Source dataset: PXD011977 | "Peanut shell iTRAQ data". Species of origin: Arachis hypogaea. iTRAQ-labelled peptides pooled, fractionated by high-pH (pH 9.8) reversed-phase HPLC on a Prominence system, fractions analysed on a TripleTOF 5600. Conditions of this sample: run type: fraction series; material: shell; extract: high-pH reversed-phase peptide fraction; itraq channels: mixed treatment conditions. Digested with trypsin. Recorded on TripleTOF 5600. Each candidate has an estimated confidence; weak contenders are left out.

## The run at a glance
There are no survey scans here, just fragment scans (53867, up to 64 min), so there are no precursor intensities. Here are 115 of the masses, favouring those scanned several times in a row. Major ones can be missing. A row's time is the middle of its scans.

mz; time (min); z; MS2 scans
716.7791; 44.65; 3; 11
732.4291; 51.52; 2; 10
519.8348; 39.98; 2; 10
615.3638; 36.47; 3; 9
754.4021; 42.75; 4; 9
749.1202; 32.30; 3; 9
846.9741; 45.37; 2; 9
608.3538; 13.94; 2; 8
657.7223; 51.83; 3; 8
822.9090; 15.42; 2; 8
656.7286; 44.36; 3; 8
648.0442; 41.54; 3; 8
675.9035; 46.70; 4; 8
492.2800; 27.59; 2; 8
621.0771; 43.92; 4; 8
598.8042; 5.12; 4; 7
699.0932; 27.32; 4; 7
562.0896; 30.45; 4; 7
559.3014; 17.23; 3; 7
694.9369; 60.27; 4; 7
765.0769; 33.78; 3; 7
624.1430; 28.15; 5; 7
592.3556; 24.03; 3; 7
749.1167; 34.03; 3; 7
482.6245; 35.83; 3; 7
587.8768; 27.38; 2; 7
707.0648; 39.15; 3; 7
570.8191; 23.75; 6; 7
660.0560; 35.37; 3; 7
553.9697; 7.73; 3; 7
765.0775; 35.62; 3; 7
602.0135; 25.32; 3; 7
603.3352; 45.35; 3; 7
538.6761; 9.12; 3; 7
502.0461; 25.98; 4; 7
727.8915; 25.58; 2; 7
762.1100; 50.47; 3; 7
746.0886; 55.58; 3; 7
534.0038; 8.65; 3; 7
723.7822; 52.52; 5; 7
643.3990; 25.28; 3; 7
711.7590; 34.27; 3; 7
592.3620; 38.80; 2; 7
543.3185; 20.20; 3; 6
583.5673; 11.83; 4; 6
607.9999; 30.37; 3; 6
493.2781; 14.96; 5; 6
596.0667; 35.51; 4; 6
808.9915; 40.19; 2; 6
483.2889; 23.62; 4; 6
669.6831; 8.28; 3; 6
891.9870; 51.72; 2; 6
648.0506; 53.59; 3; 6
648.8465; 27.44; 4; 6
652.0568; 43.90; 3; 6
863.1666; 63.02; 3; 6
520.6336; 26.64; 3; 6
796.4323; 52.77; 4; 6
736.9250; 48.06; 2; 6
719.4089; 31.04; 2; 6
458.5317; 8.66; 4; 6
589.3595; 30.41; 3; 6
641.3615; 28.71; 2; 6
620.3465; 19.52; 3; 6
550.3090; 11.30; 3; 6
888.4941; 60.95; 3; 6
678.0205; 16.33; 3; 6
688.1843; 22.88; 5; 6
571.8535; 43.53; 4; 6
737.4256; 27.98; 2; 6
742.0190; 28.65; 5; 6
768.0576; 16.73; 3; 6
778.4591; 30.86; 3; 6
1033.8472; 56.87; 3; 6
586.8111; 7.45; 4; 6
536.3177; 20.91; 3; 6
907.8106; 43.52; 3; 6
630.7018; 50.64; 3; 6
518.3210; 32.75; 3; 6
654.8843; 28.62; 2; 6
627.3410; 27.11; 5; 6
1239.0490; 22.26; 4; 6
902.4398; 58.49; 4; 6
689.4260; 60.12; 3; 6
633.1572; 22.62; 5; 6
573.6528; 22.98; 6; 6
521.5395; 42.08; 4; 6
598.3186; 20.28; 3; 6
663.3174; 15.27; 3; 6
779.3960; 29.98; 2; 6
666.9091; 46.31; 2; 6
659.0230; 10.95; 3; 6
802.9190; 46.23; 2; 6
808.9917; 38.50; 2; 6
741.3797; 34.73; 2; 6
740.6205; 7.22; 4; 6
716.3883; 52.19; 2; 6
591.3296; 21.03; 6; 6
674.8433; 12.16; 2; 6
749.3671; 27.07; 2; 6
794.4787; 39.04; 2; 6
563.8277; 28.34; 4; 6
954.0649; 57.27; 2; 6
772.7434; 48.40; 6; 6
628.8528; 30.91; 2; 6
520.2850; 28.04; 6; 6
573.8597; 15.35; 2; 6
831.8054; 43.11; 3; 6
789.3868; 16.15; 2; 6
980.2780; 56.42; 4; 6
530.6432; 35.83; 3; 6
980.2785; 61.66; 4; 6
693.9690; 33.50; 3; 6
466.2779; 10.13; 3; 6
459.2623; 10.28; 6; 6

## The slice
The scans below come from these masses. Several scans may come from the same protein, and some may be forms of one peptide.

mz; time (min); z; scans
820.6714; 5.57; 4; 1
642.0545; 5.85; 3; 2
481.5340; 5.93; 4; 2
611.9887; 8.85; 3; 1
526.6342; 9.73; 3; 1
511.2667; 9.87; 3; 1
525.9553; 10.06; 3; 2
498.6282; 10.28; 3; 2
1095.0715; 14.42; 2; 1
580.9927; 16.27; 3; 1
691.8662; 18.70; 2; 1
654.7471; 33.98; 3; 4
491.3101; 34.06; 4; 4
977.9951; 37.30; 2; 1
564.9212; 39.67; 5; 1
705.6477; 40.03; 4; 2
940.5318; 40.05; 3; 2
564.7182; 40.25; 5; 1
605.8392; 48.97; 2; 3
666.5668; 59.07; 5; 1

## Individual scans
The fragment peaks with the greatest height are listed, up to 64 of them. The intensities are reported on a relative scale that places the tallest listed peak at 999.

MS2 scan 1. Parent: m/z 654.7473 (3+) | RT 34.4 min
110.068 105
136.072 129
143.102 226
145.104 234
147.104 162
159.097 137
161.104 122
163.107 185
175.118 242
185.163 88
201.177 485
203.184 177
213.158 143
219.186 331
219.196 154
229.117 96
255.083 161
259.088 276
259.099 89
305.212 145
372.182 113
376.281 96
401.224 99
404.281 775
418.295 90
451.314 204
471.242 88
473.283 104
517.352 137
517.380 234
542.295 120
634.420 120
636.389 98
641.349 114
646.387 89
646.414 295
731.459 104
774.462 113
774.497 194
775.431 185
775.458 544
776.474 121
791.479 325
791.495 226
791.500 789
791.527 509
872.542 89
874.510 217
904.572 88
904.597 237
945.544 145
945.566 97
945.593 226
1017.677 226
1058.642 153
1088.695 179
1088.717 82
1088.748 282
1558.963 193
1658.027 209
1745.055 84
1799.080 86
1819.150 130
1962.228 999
Annotated peaks: precursor (1962.228); y4 (791.500); b1 (404.281); b4 (775.458); b3 (646.414); y1 (175.118); y5 (904.597); y6 (1017.677); b5 (874.510); y4-NH3 (774.497); y11 (1558.963); b7 (1058.642); intact tag (305.212); b6 (945.566); a1 (376.281); y7 (1088.717)
Sequence: (+304.21)-VLEEVALIPSK(+304.21)R
Certainty: 99%

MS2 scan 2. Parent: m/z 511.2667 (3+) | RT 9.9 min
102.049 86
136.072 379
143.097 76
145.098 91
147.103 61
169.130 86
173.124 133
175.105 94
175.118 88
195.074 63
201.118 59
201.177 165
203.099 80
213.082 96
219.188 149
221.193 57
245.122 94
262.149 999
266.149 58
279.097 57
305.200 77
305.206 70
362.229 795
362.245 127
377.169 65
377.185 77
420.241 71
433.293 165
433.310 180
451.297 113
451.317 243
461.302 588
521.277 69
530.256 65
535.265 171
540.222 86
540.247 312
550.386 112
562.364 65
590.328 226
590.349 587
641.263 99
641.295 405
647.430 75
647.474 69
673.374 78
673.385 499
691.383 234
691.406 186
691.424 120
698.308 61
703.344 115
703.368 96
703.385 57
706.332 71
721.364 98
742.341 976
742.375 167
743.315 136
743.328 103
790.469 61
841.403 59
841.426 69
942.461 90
Annotated peaks: y2 (262.149); y6 (742.341); b1 (362.229); b2 (461.302); b3 (590.349); b4-H2O (673.385); y5 (641.295); y4 (540.247); b4 (691.383); a2 (433.310); y2-NH3 (245.122); y8 (942.461); y1 (175.118); y3 (377.185); a3 (562.364); b5 (790.469); y7 (841.403)
Sequence: (+304.21)-GVETVTTYDSR
Certainty: 99%

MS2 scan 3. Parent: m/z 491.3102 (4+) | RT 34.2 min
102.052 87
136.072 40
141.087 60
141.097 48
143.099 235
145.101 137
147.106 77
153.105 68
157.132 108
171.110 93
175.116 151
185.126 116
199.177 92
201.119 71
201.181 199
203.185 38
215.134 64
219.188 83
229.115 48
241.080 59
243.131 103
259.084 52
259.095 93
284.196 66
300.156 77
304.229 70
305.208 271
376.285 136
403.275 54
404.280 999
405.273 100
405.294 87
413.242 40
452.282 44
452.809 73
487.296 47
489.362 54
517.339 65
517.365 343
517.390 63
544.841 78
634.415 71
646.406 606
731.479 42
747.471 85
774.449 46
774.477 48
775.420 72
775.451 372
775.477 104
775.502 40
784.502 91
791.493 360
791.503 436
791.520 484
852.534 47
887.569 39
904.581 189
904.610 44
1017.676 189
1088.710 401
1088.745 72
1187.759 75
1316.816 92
Same neutral mass as scan 1, at another charge and at about the same time. The peaks in common include that scan's b1, b3, b4, y1, y4, y5, y6 and y7.
Annotated peaks: b1 (404.280); b3 (646.406); y4 (791.503); y7 (1088.710); b4 (775.451); b2 (517.365); y5 (904.581); y6 (1017.676); y1 (175.116); a1 (376.285); AL internal (185.126); AL-CO internal (157.132); LE internal (243.131); VA internal (171.110); y9 (1316.816); EVA internal (300.156); y8 (1187.759); VAL internal (284.196); a2 (489.362); y4-NH3 (774.477); EVAL internal (413.242); y5-NH3 (887.569)
Sequence: (+304.21)-VLEEVALIPSK(+304.21)R
Certainty: 99%

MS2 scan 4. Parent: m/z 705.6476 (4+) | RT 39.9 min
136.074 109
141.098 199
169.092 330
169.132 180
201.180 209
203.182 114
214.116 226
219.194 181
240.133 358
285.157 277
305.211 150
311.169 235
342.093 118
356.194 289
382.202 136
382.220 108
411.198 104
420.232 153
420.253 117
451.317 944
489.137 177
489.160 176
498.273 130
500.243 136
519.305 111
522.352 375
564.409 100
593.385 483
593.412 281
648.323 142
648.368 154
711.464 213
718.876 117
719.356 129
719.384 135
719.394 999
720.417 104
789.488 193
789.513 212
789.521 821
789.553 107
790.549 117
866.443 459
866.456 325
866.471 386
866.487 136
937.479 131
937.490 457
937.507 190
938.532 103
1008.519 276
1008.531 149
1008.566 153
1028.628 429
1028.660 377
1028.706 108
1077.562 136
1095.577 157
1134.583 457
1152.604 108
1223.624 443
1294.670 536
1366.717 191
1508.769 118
Annotated peaks: y1 (451.317); b11 (1294.670); y3 (593.385); b6 (937.490); b9-H2O (1134.583); b10 (1223.624); y8 (1028.628); y2 (522.352); AAP internal (240.133); b5 (866.456); AAAA internal (285.157); AAAP internal (311.169); AAA internal (214.116); y5 (789.513); b8 (1095.577); b1 (420.232); intact tag (305.211); b7 (1008.531); b8-H2O (1077.562); b4 (719.384); b2 (519.305); b9 (1152.604)
Sequence: (+304.21)-DVEAFAASGAAAAAAAAAPAAPVAAK(+304.21)
Certainty: 99%

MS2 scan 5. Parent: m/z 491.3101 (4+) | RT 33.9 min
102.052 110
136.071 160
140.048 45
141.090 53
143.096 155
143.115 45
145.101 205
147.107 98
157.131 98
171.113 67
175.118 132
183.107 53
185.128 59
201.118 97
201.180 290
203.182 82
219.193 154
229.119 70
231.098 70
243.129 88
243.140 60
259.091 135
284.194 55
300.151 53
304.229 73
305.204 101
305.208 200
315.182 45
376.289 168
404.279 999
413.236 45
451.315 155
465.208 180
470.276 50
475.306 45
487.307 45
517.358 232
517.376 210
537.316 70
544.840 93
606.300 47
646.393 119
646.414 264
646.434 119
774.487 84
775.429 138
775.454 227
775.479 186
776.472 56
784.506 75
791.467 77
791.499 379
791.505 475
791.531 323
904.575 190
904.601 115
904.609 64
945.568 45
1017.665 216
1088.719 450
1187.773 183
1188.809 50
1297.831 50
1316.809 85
Same precursor as scan 3 and at about the same time. The peaks in common include scan 3's b4, y1, y4, y5, y6, y7, y8 and y9.
Annotated peaks: b1 (404.279); y4 (791.505); y7 (1088.719); b3 (646.414); b2 (517.358); b4 (775.454); y6 (1017.665); y8 (1187.773); a1 (376.289); EE internal (259.091); y1 (175.118); y5 (904.601); y9 (1316.809); y4-NH3 (774.487); EE-CO internal (231.098); EV internal (229.119); VA internal (171.113); AL internal (185.128); EVAL internal (413.236); b6 (945.568)
Sequence: (+304.21)-VLEEVALIPSK(+304.21)R
Certainty: 99%

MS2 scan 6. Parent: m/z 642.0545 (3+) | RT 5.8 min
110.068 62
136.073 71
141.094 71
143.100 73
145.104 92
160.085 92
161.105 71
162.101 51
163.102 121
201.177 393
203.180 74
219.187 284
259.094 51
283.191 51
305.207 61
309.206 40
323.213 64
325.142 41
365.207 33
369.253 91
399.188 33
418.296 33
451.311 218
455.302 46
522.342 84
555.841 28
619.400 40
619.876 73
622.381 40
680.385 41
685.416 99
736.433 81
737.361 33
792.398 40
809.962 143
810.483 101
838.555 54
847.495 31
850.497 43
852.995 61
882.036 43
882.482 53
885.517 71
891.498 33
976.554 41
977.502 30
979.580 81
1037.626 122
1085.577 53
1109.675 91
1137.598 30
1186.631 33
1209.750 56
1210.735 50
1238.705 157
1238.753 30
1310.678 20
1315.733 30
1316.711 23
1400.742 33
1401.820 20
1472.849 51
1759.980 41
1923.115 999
Annotated peaks: y1 (451.311); b6 (1238.705); y3 (685.416); b5 (1109.675); b2 (838.555); y7 (1085.577); b8 (1472.849); b3^2+ (455.302); y8 (1186.631)
Sequence: (+304.21)-K(+304.21)TAEAEYAK(+304.21) picked at isotope +1
Certainty: 75%

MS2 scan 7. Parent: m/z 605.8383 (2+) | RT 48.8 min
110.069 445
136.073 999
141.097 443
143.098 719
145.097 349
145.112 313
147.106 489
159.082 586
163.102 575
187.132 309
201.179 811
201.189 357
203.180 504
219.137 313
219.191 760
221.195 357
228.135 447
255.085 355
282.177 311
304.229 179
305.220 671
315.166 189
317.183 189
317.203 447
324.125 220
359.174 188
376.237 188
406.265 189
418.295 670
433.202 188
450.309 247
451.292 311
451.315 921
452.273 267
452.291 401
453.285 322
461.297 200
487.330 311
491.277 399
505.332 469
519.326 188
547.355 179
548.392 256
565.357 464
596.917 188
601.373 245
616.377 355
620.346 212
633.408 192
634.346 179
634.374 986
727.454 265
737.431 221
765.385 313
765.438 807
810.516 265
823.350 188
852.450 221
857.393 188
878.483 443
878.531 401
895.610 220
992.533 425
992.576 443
Annotated peaks: b3 (634.374); b1 (418.295); b2 (505.332); b5 (878.483); b6 (992.533); y2 (219.137); y3-H2O (315.166)
Sequence: (+304.21)-LSEMLNLS
Certainty: 90%

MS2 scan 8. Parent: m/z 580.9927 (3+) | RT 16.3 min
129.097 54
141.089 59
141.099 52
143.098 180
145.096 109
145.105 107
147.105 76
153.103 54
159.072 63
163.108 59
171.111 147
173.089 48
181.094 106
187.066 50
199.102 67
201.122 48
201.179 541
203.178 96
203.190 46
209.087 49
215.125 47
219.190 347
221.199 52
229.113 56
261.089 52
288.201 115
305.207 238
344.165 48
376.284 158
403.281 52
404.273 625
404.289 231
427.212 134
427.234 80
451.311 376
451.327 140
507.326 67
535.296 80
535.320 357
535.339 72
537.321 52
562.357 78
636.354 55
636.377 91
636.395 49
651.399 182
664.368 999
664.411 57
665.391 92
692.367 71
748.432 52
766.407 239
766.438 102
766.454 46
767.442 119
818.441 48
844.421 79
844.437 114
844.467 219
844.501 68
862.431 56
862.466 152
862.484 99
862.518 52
Annotated peaks: b3 (664.368); y1 (451.311); b2 (535.320); b5-H2O (844.467); y3 (651.399); a1 (376.284); b5 (862.466); y4 (766.438); y5-NH3 (862.484); a3 (636.377); y2-H2O (562.357); a2 (507.326)
Sequence: (+304.21)-VMEPTIDAEK(+304.21)
Certainty: 99%

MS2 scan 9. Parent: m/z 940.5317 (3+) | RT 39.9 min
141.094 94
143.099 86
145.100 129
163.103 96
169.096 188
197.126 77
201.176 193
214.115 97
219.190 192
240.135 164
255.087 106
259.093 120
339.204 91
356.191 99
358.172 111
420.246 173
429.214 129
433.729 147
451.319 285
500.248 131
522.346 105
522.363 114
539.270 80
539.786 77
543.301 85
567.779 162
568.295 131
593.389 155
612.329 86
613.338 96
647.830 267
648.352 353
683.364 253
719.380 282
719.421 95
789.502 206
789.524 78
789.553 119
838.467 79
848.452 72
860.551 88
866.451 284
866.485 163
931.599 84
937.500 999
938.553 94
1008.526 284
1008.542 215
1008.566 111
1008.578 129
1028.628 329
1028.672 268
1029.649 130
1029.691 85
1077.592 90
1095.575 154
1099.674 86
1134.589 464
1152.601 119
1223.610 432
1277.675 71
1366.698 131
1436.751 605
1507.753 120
Same neutral mass as scan 4, in a different charge state and at about the same time. Recurring here: that scan's b8, b9, b10, y1, y2, y3, y5 and y8.
Annotated peaks: b6 (937.500); b13 (1436.751); b9-H2O (1134.589); b10 (1223.610); b3 (648.352); y8 (1028.628); y1 (451.319); b5 (866.451); b7 (1008.526); b4 (719.380); AP internal (169.096); b1 (420.246); AAP internal (240.135); y3 (593.389); b8 (1095.575); b14 (1507.753); b9 (1152.601); y2 (522.363); y14-NH3^2+ (719.421); AAPV internal (339.204); y23-H2O^2+ (1077.592); y6 (860.551); y9 (1099.674); y7 (931.599); a5 (838.467); y5 (789.524); b5-H2O (848.452)
Sequence: (+304.21)-DVEAFAASGAAAAAAAAAPAAPVAAK(+304.21)
Certainty: 99%

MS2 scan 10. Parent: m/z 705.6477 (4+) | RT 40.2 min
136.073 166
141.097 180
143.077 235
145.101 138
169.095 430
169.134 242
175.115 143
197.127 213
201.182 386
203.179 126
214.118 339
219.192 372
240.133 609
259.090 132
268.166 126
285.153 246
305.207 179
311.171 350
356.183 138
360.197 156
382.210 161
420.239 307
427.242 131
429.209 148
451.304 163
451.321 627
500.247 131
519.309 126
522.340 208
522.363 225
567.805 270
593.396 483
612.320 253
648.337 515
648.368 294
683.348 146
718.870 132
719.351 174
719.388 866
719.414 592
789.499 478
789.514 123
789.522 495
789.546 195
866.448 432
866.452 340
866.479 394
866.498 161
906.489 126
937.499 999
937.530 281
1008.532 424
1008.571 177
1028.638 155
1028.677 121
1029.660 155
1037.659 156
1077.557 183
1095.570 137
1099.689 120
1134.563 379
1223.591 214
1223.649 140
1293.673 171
The same precursor as scan 4 and at about the same time. The peaks in common include that scan's b6, b7, b8, y1, y2, y3, y5 and y8.
Annotated peaks: b6 (937.499); b4 (719.388); y1 (451.321); AAP internal (240.133); y14-NH3^2+ (719.414); y3 (593.396); b7 (1008.532); b9-H2O (1134.563); AAAP internal (311.171); b5 (866.452); AAA internal (214.118); b1 (420.239); y2 (522.363); b8-H2O (1077.557); y8 (1028.638); b8 (1095.570); APV internal (268.166); b2 (519.309); y5 (789.514); y9 (1099.689)
Sequence: (+304.21)-DVEAFAASGAAAAAAAAAPAAPVAAK(+304.21)
Certainty: 99%

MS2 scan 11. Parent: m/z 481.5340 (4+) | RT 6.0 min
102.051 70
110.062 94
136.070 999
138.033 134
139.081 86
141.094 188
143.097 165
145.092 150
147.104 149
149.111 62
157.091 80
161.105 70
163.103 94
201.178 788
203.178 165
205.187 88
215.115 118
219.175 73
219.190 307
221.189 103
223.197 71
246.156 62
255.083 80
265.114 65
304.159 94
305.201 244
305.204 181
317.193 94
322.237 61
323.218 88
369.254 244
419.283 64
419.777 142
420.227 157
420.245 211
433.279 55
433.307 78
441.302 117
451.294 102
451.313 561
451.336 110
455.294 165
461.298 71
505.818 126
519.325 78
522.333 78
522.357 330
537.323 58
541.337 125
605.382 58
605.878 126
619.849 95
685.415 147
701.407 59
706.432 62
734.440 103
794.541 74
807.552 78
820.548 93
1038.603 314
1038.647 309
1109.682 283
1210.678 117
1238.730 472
Annotated peaks: y1 (451.313); b6 (1238.730); y2 (522.357); b4 (1038.647); b5 (1109.682); b1^2+ (369.254); b3^2+ (455.294); y3 (685.415); b2^2+ (419.777); b2-H2O (820.548); y1-H2O (433.307); b7^2+ (701.407)
Sequence: (+304.21)-K(+304.21)TAEAEYAK(+304.21)
Certainty: 99%

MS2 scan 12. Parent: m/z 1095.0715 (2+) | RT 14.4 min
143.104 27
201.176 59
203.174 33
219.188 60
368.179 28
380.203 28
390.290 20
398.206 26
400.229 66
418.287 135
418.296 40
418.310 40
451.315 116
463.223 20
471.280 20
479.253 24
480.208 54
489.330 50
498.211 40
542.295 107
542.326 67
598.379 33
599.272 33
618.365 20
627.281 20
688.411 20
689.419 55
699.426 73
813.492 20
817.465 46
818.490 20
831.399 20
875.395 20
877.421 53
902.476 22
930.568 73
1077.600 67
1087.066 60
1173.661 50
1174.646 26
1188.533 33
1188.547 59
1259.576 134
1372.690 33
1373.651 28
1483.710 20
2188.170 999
Annotated peaks: y13 (1259.576); y5 (542.295); b6 (930.568); y3 (400.229); b4 (689.419); y18-H2O^2+ (877.421); b2 (489.330); b9 (1173.661); b5 (817.465); b1 (418.296); y12 (1188.533); b3 (618.365); y8 (831.399)
Sequence: (+304.21)-IAEAQIAGDNASSDAAPQR
Certainty: 99%

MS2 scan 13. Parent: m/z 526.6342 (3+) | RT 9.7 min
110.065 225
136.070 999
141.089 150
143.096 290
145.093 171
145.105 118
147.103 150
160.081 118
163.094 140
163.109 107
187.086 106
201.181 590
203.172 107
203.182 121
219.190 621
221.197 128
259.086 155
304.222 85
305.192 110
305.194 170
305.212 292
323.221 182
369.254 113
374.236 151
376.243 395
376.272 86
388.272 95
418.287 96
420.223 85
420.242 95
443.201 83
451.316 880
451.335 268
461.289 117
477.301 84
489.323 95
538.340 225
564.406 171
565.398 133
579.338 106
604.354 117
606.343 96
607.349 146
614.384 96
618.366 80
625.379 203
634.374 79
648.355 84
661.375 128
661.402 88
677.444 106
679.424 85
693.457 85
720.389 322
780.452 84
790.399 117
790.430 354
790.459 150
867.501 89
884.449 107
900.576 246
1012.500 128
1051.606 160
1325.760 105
Annotated peaks: y1 (451.316); b4 (720.389); intact tag (305.212); y2 (564.406); b3 isotope (607.349); b6 (1012.500); b3 (606.343); y4-NH3^2+ (420.242); y3 (693.457); b2 (477.301)
Sequence: (+304.21)-ATENYELK(+304.21) picked at isotope +2
Certainty: 99%

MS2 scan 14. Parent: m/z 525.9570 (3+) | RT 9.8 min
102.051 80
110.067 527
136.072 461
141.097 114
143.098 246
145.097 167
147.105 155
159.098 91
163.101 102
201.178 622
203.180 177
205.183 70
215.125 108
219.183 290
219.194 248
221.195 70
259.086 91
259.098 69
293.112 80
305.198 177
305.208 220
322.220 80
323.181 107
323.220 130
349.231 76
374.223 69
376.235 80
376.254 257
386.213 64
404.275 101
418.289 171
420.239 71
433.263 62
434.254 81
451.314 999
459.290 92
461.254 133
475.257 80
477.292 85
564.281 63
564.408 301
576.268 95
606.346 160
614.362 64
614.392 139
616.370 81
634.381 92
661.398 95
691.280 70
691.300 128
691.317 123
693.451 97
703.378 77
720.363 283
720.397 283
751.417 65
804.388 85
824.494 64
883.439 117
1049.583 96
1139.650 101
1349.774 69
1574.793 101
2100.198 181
Annotated peaks: y1 (451.314); y2 (564.408); b4 (720.397); b1 (376.254); b3 (606.346); b5 (883.439); y3 (693.451); b2-H2O (459.290); b2 (477.292); y4-NH3^2+ (420.239)
Sequence: (+304.21)-ATENYELK(+304.21)
Certainty: 90%

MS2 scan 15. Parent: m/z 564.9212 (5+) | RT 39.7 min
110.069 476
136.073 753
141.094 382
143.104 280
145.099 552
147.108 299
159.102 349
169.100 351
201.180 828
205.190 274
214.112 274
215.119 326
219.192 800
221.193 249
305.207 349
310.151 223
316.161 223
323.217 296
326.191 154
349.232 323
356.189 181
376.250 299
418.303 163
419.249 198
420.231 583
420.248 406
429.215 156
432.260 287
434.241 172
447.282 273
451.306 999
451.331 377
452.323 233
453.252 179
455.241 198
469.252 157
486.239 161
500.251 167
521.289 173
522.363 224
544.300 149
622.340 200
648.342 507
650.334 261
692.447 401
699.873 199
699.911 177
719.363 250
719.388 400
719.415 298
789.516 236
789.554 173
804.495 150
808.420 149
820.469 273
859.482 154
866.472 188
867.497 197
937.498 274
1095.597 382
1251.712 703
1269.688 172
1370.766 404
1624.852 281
Annotated peaks: b3 (648.342); y4 (692.447); b4 (719.388); y14-NH3^2+ (719.415); b6 (937.498); y5 (789.516); y2 (522.363); b5 (866.472)
Sequence: (+304.21)-DVEAFAASGAAAAAAAAAPAAPVAAK(+304.21) picked at isotope +1
Certainty: 90%

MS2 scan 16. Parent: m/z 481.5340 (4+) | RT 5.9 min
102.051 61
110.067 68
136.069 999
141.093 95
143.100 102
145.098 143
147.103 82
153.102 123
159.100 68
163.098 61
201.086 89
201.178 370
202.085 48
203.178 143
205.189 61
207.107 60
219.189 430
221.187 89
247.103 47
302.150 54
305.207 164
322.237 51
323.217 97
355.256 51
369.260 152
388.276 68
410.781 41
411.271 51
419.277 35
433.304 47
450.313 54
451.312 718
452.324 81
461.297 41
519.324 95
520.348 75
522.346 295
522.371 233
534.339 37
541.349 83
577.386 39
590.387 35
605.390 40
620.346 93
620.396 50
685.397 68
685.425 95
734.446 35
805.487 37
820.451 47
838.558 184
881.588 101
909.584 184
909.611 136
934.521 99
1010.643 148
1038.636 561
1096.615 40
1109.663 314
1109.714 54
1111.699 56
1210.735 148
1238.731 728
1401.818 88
The same precursor as scan 11 and at about the same time. Shared peaks include scan 11's b1^2+, b4, b5, b6, y1, y2 and y3.
Annotated peaks: b6 (1238.731); y1 (451.312); b4 (1038.636); b5 (1109.663); y2 (522.346); b2 (838.558); b1^2+ (369.260); a4 (1010.643); b3 (909.611); a3 (881.588); y3 (685.425); b2-NH3^2+ (411.271); y1-H2O (433.304); b2-H2O^2+ (410.781)
Sequence: (+304.21)-K(+304.21)TAEAEYAK(+304.21)
Certainty: 99%

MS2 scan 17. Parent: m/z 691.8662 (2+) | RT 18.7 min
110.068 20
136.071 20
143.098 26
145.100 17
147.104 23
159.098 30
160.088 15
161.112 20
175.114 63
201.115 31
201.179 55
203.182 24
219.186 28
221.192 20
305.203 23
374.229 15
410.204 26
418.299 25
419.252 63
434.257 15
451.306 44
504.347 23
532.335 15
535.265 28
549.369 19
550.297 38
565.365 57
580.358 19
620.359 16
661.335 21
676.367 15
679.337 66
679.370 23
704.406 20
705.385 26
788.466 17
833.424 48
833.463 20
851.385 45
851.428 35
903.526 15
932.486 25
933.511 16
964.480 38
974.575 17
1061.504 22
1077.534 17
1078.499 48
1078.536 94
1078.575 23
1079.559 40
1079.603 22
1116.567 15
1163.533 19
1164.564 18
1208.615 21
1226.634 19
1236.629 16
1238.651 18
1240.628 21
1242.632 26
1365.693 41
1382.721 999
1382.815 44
Annotated peaks: precursor (1382.721); y5 (679.337); b1 (419.252); b5 (833.424); y7 (851.385); b7 (1079.559); y4 (550.297); b6 (932.486); a2 (504.347); y5-H2O (661.335); b8 (1208.615); b2 (532.335)
Sequence: (+304.21)-NLGDEVFER
Certainty: 99%

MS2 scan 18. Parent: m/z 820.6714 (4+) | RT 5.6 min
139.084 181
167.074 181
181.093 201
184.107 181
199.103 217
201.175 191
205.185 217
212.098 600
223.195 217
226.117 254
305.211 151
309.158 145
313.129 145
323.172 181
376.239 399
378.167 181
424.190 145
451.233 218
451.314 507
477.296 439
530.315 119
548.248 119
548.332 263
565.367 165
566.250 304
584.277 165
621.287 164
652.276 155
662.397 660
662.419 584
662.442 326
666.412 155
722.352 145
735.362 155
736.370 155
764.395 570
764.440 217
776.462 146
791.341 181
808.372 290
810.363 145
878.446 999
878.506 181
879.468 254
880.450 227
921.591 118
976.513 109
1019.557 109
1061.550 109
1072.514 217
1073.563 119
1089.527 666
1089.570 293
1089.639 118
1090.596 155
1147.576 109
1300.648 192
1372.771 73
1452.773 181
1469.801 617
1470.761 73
Annotated peaks: b6 (878.446); b8 (1089.527); y3 (662.419); b5 (764.395); y1 (451.314); b2 (477.296); b3 (548.332); b8-NH3 (1072.514); b10 (1300.648); PPQ internal (323.172); y2 (565.367); intact tag (305.211); y4 (776.462); b3-H2O (530.315); y6 (1019.557); a8 (1061.550)
Sequence: (+304.21)-ATATDNPNPNPTPTNPPQQDQNPNK(+304.21)
Certainty: 90%

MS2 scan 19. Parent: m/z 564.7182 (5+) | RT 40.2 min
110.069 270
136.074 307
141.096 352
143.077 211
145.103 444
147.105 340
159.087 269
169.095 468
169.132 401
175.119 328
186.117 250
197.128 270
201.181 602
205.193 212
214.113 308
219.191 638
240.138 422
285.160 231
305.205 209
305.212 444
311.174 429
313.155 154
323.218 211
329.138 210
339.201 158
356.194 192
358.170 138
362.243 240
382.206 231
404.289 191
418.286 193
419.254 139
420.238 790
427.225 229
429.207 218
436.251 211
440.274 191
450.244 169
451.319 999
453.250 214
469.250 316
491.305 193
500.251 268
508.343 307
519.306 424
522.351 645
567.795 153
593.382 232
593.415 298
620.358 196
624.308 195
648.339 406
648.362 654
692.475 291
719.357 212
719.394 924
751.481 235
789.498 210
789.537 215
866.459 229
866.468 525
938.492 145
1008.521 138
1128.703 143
The same neutral mass as scan 4, in a different charge state and at about the same time. Shared peaks include that scan's b2, b4, b5, b7, y1, y2, y3 and y5.
Annotated peaks: y1 (451.319); b4 (719.394); b1 (420.238); y2 (522.351); intact tag (305.212); b2 (519.306); b3 (648.339); y3 (593.382); b5 (866.459); PAAPV internal (436.251); y5 (789.498); a3 (620.358); a2 (491.305); AAPV internal (339.201); b7 (1008.521)
Sequence: (+304.21)-DVEAFAASGAAAAAAAAAPAAPVAAK(+304.21)
Certainty: 90%

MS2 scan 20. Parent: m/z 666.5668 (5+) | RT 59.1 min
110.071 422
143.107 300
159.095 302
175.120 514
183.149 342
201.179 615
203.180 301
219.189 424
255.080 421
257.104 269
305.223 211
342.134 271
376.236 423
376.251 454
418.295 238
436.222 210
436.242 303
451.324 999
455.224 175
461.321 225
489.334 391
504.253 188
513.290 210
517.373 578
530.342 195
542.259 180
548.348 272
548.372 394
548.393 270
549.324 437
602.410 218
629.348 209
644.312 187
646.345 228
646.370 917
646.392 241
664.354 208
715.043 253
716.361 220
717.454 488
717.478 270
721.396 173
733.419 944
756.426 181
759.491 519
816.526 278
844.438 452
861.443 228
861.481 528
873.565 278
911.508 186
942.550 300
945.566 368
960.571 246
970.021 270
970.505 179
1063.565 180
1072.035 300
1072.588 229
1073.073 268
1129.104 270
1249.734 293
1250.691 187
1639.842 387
Annotated peaks: y5 (646.370); y1 (175.120); b4 (717.454); b1 (376.251); y7-NH3 (844.438); y4 (549.324); imm(H) (110.071); b2 (489.334); b12 (1639.842); b16^2+ (1072.035); b14^2+ (970.021); b16^3+ (715.043); y7 (861.443); y6-NH3 (716.361); b3 (602.410); b7^2+ (513.290); y3 (436.222); y5-NH3 (629.348); b6 (911.508)
Sequence: (+304.21)-ALLDGHNLDDRDWLFGLIVQSPLFNR
Certainty: 99%

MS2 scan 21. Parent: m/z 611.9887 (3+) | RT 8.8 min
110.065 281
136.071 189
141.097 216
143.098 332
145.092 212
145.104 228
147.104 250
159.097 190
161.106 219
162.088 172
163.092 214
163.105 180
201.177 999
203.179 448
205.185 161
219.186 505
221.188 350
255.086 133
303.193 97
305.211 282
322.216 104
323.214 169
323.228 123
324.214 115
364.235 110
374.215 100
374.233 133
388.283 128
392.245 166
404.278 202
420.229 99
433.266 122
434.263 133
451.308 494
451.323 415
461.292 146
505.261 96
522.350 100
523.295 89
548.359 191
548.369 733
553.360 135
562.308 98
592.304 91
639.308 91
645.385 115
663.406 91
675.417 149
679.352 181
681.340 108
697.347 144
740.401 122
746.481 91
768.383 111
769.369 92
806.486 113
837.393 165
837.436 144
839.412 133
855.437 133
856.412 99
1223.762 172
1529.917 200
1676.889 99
Annotated peaks: y2 (548.369); y1 (451.323); intact tag (305.211); b4-H2O (679.352); b1 (392.245); b6-H2O (837.393); b4 (697.347); y3-H2O (645.385); b5 (768.383); y3 (663.406); b3-H2O (592.304); b2 (523.295)
Sequence: (+304.21)-SMSSASISDDPK(+304.21) picked at isotope +1
Certainty: 99%

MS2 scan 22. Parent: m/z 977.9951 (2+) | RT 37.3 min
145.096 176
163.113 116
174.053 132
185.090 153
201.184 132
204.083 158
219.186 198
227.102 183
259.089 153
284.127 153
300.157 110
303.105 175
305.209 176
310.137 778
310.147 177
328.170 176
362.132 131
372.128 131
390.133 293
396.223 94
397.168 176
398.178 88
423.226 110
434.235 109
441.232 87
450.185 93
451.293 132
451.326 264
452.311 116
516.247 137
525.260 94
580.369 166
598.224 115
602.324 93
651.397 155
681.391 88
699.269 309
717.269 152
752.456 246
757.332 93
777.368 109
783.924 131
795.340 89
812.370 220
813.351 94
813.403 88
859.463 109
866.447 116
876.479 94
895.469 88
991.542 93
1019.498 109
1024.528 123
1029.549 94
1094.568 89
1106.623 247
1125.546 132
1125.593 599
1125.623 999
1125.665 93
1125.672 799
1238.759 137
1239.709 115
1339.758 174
Annotated peaks: y7 (1125.623); b6-H2O (699.269); b3 (390.133); y1 (451.326); y4 (752.456); b7-H2O (812.370); b2 (303.105); y9 (1339.758); y2 (580.369); y3 (651.397); b3-H2O (372.128); b5-H2O (598.224)
Sequence: (+42.01)-MESPETLPFETAEK(+304.21)
Certainty: 99%

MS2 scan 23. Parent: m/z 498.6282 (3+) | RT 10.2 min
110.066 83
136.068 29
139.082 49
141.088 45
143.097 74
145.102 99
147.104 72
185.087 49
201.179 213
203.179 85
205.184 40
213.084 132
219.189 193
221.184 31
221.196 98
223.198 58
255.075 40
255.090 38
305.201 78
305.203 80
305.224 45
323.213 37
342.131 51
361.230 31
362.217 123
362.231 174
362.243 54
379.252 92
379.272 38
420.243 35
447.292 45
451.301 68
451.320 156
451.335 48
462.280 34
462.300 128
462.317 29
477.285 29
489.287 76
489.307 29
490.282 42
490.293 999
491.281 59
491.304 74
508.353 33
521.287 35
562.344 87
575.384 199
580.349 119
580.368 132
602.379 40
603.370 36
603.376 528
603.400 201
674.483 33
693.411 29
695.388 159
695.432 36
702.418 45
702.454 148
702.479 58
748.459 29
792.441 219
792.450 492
Annotated peaks: b2 (490.293); b3 (603.376); y4 (792.441); a3 (575.384); b1 (362.231); y3 (695.388); y1 (451.320); b4 (702.454); y2 (580.368); a2 (462.300); y2-H2O (562.344); PDE internal (342.131)
Sequence: (+304.21)-GQLVPDEK(+304.21)
Certainty: 99%

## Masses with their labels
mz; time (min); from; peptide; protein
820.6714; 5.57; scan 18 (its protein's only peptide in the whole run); (+304.21)-ATATDNPNPNPTPTNPPQQDQNPNK(+304.21); THO1-MOS11 C-terminal domain-containing protein (A0A445CJ89) (rests on one peptide)
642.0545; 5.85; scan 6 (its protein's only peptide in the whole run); (+304.21)-K(+304.21)TAEAEYAK(+304.21) picked at isotope +1 (uncertain); Mitochondrial import receptor subunit TOM20 (A0A444X9R9), if the peptide is right (rests on one peptide)
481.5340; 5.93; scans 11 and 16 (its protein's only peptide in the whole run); (+304.21)-K(+304.21)TAEAEYAK(+304.21); Mitochondrial import receptor subunit TOM20 (A0A444X9R9) (rests on one peptide)
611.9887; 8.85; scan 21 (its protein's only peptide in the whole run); (+304.21)-SMSSASISDDPK(+304.21) picked at isotope +1; Exocyst subunit Exo70 family protein (A0A444XHG0) (rests on one peptide)
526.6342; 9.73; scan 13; (+304.21)-ATENYELK(+304.21) picked at isotope +2; Acyl-coenzyme A oxidase (A0A445DZS7)
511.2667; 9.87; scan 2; (+304.21)-GVETVTTYDSR; Acyl-coenzyme A oxidase (A0A445DZS7)
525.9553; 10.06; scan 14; (+304.21)-ATENYELK(+304.21); Acyl-coenzyme A oxidase (A0A445DZS7)
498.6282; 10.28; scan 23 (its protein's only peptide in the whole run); (+304.21)-GQLVPDEK(+304.21); Alpha-galactosidase (A0A445B5X3) (rests on one peptide)
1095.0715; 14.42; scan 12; (+304.21)-IAEAQIAGDNASSDAAPQR; Transmembrane protein (A0A444YCL1)
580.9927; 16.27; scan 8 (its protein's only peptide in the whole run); (+304.21)-VMEPTIDAEK(+304.21); Uncharacterized protein (A0A445BLY8) (rests on one peptide)
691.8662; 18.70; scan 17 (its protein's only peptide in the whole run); (+304.21)-NLGDEVFER; Protoporphyrinogen oxidase (A0A445BLL4) (rests on one peptide)
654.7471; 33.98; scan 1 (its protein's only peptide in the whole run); (+304.21)-VLEEVALIPSK(+304.21)R; Uncharacterized protein (A0A445CFD3) (rests on one peptide)
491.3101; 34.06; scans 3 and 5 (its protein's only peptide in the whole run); (+304.21)-VLEEVALIPSK(+304.21)R; Uncharacterized protein (A0A445CFD3) (rests on one peptide)
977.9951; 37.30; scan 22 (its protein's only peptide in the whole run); (+42.01)-MESPETLPFETAEK(+304.21); Exocyst subunit Exo70 family protein (A0A444XHG0) (rests on one peptide)
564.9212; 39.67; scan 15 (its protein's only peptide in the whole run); (+304.21)-DVEAFAASGAAAAAAAAAPAAPVAAK(+304.21) picked at isotope +1; Dihydrolipoamide acetyltransferase component of pyruvate dehydrogenase complex (A0A444XTX5) (rests on one peptide)
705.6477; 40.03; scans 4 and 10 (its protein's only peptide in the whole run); (+304.21)-DVEAFAASGAAAAAAAAAPAAPVAAK(+304.21); Dihydrolipoamide acetyltransferase component of pyruvate dehydrogenase complex (A0A444XTX5) (rests on one peptide)
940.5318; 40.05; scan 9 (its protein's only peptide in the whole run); (+304.21)-DVEAFAASGAAAAAAAAAPAAPVAAK(+304.21); Dihydrolipoamide acetyltransferase component of pyruvate dehydrogenase complex (A0A444XTX5) (rests on one peptide)
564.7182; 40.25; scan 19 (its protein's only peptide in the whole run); (+304.21)-DVEAFAASGAAAAAAAAAPAAPVAAK(+304.21); Dihydrolipoamide acetyltransferase component of pyruvate dehydrogenase complex (A0A444XTX5) (rests on one peptide)
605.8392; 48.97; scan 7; (+304.21)-LSEMLNLS; Transmembrane protein (A0A444YCL1)
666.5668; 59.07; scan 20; (+304.21)-ALLDGHNLDDRDWLFGLIVQSPLFNR; Acyl-coenzyme A oxidase (A0A445DZS7)

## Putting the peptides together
- Scans 2, 13, 14 and 20: 3 peptides of Acyl-coenzyme A oxidase (Ahy_A03g015158, A0A445DZS7). These scans cover residues 58-83, 179-186 and 202-212 of its 680 residues.
- Scans 7 and 12: 2 peptides of Transmembrane protein (Ahy_B07g087629, A0A444YCL1). These scans cover residues 99-117 and 607-614 of its 614 residues.
- Scans 21 and 22: 2 peptides of Exocyst subunit Exo70 family protein (Ahy_B09g095885, A0A444XHG0). These scans cover residues 1-14 and 53-64 of its 639 residues.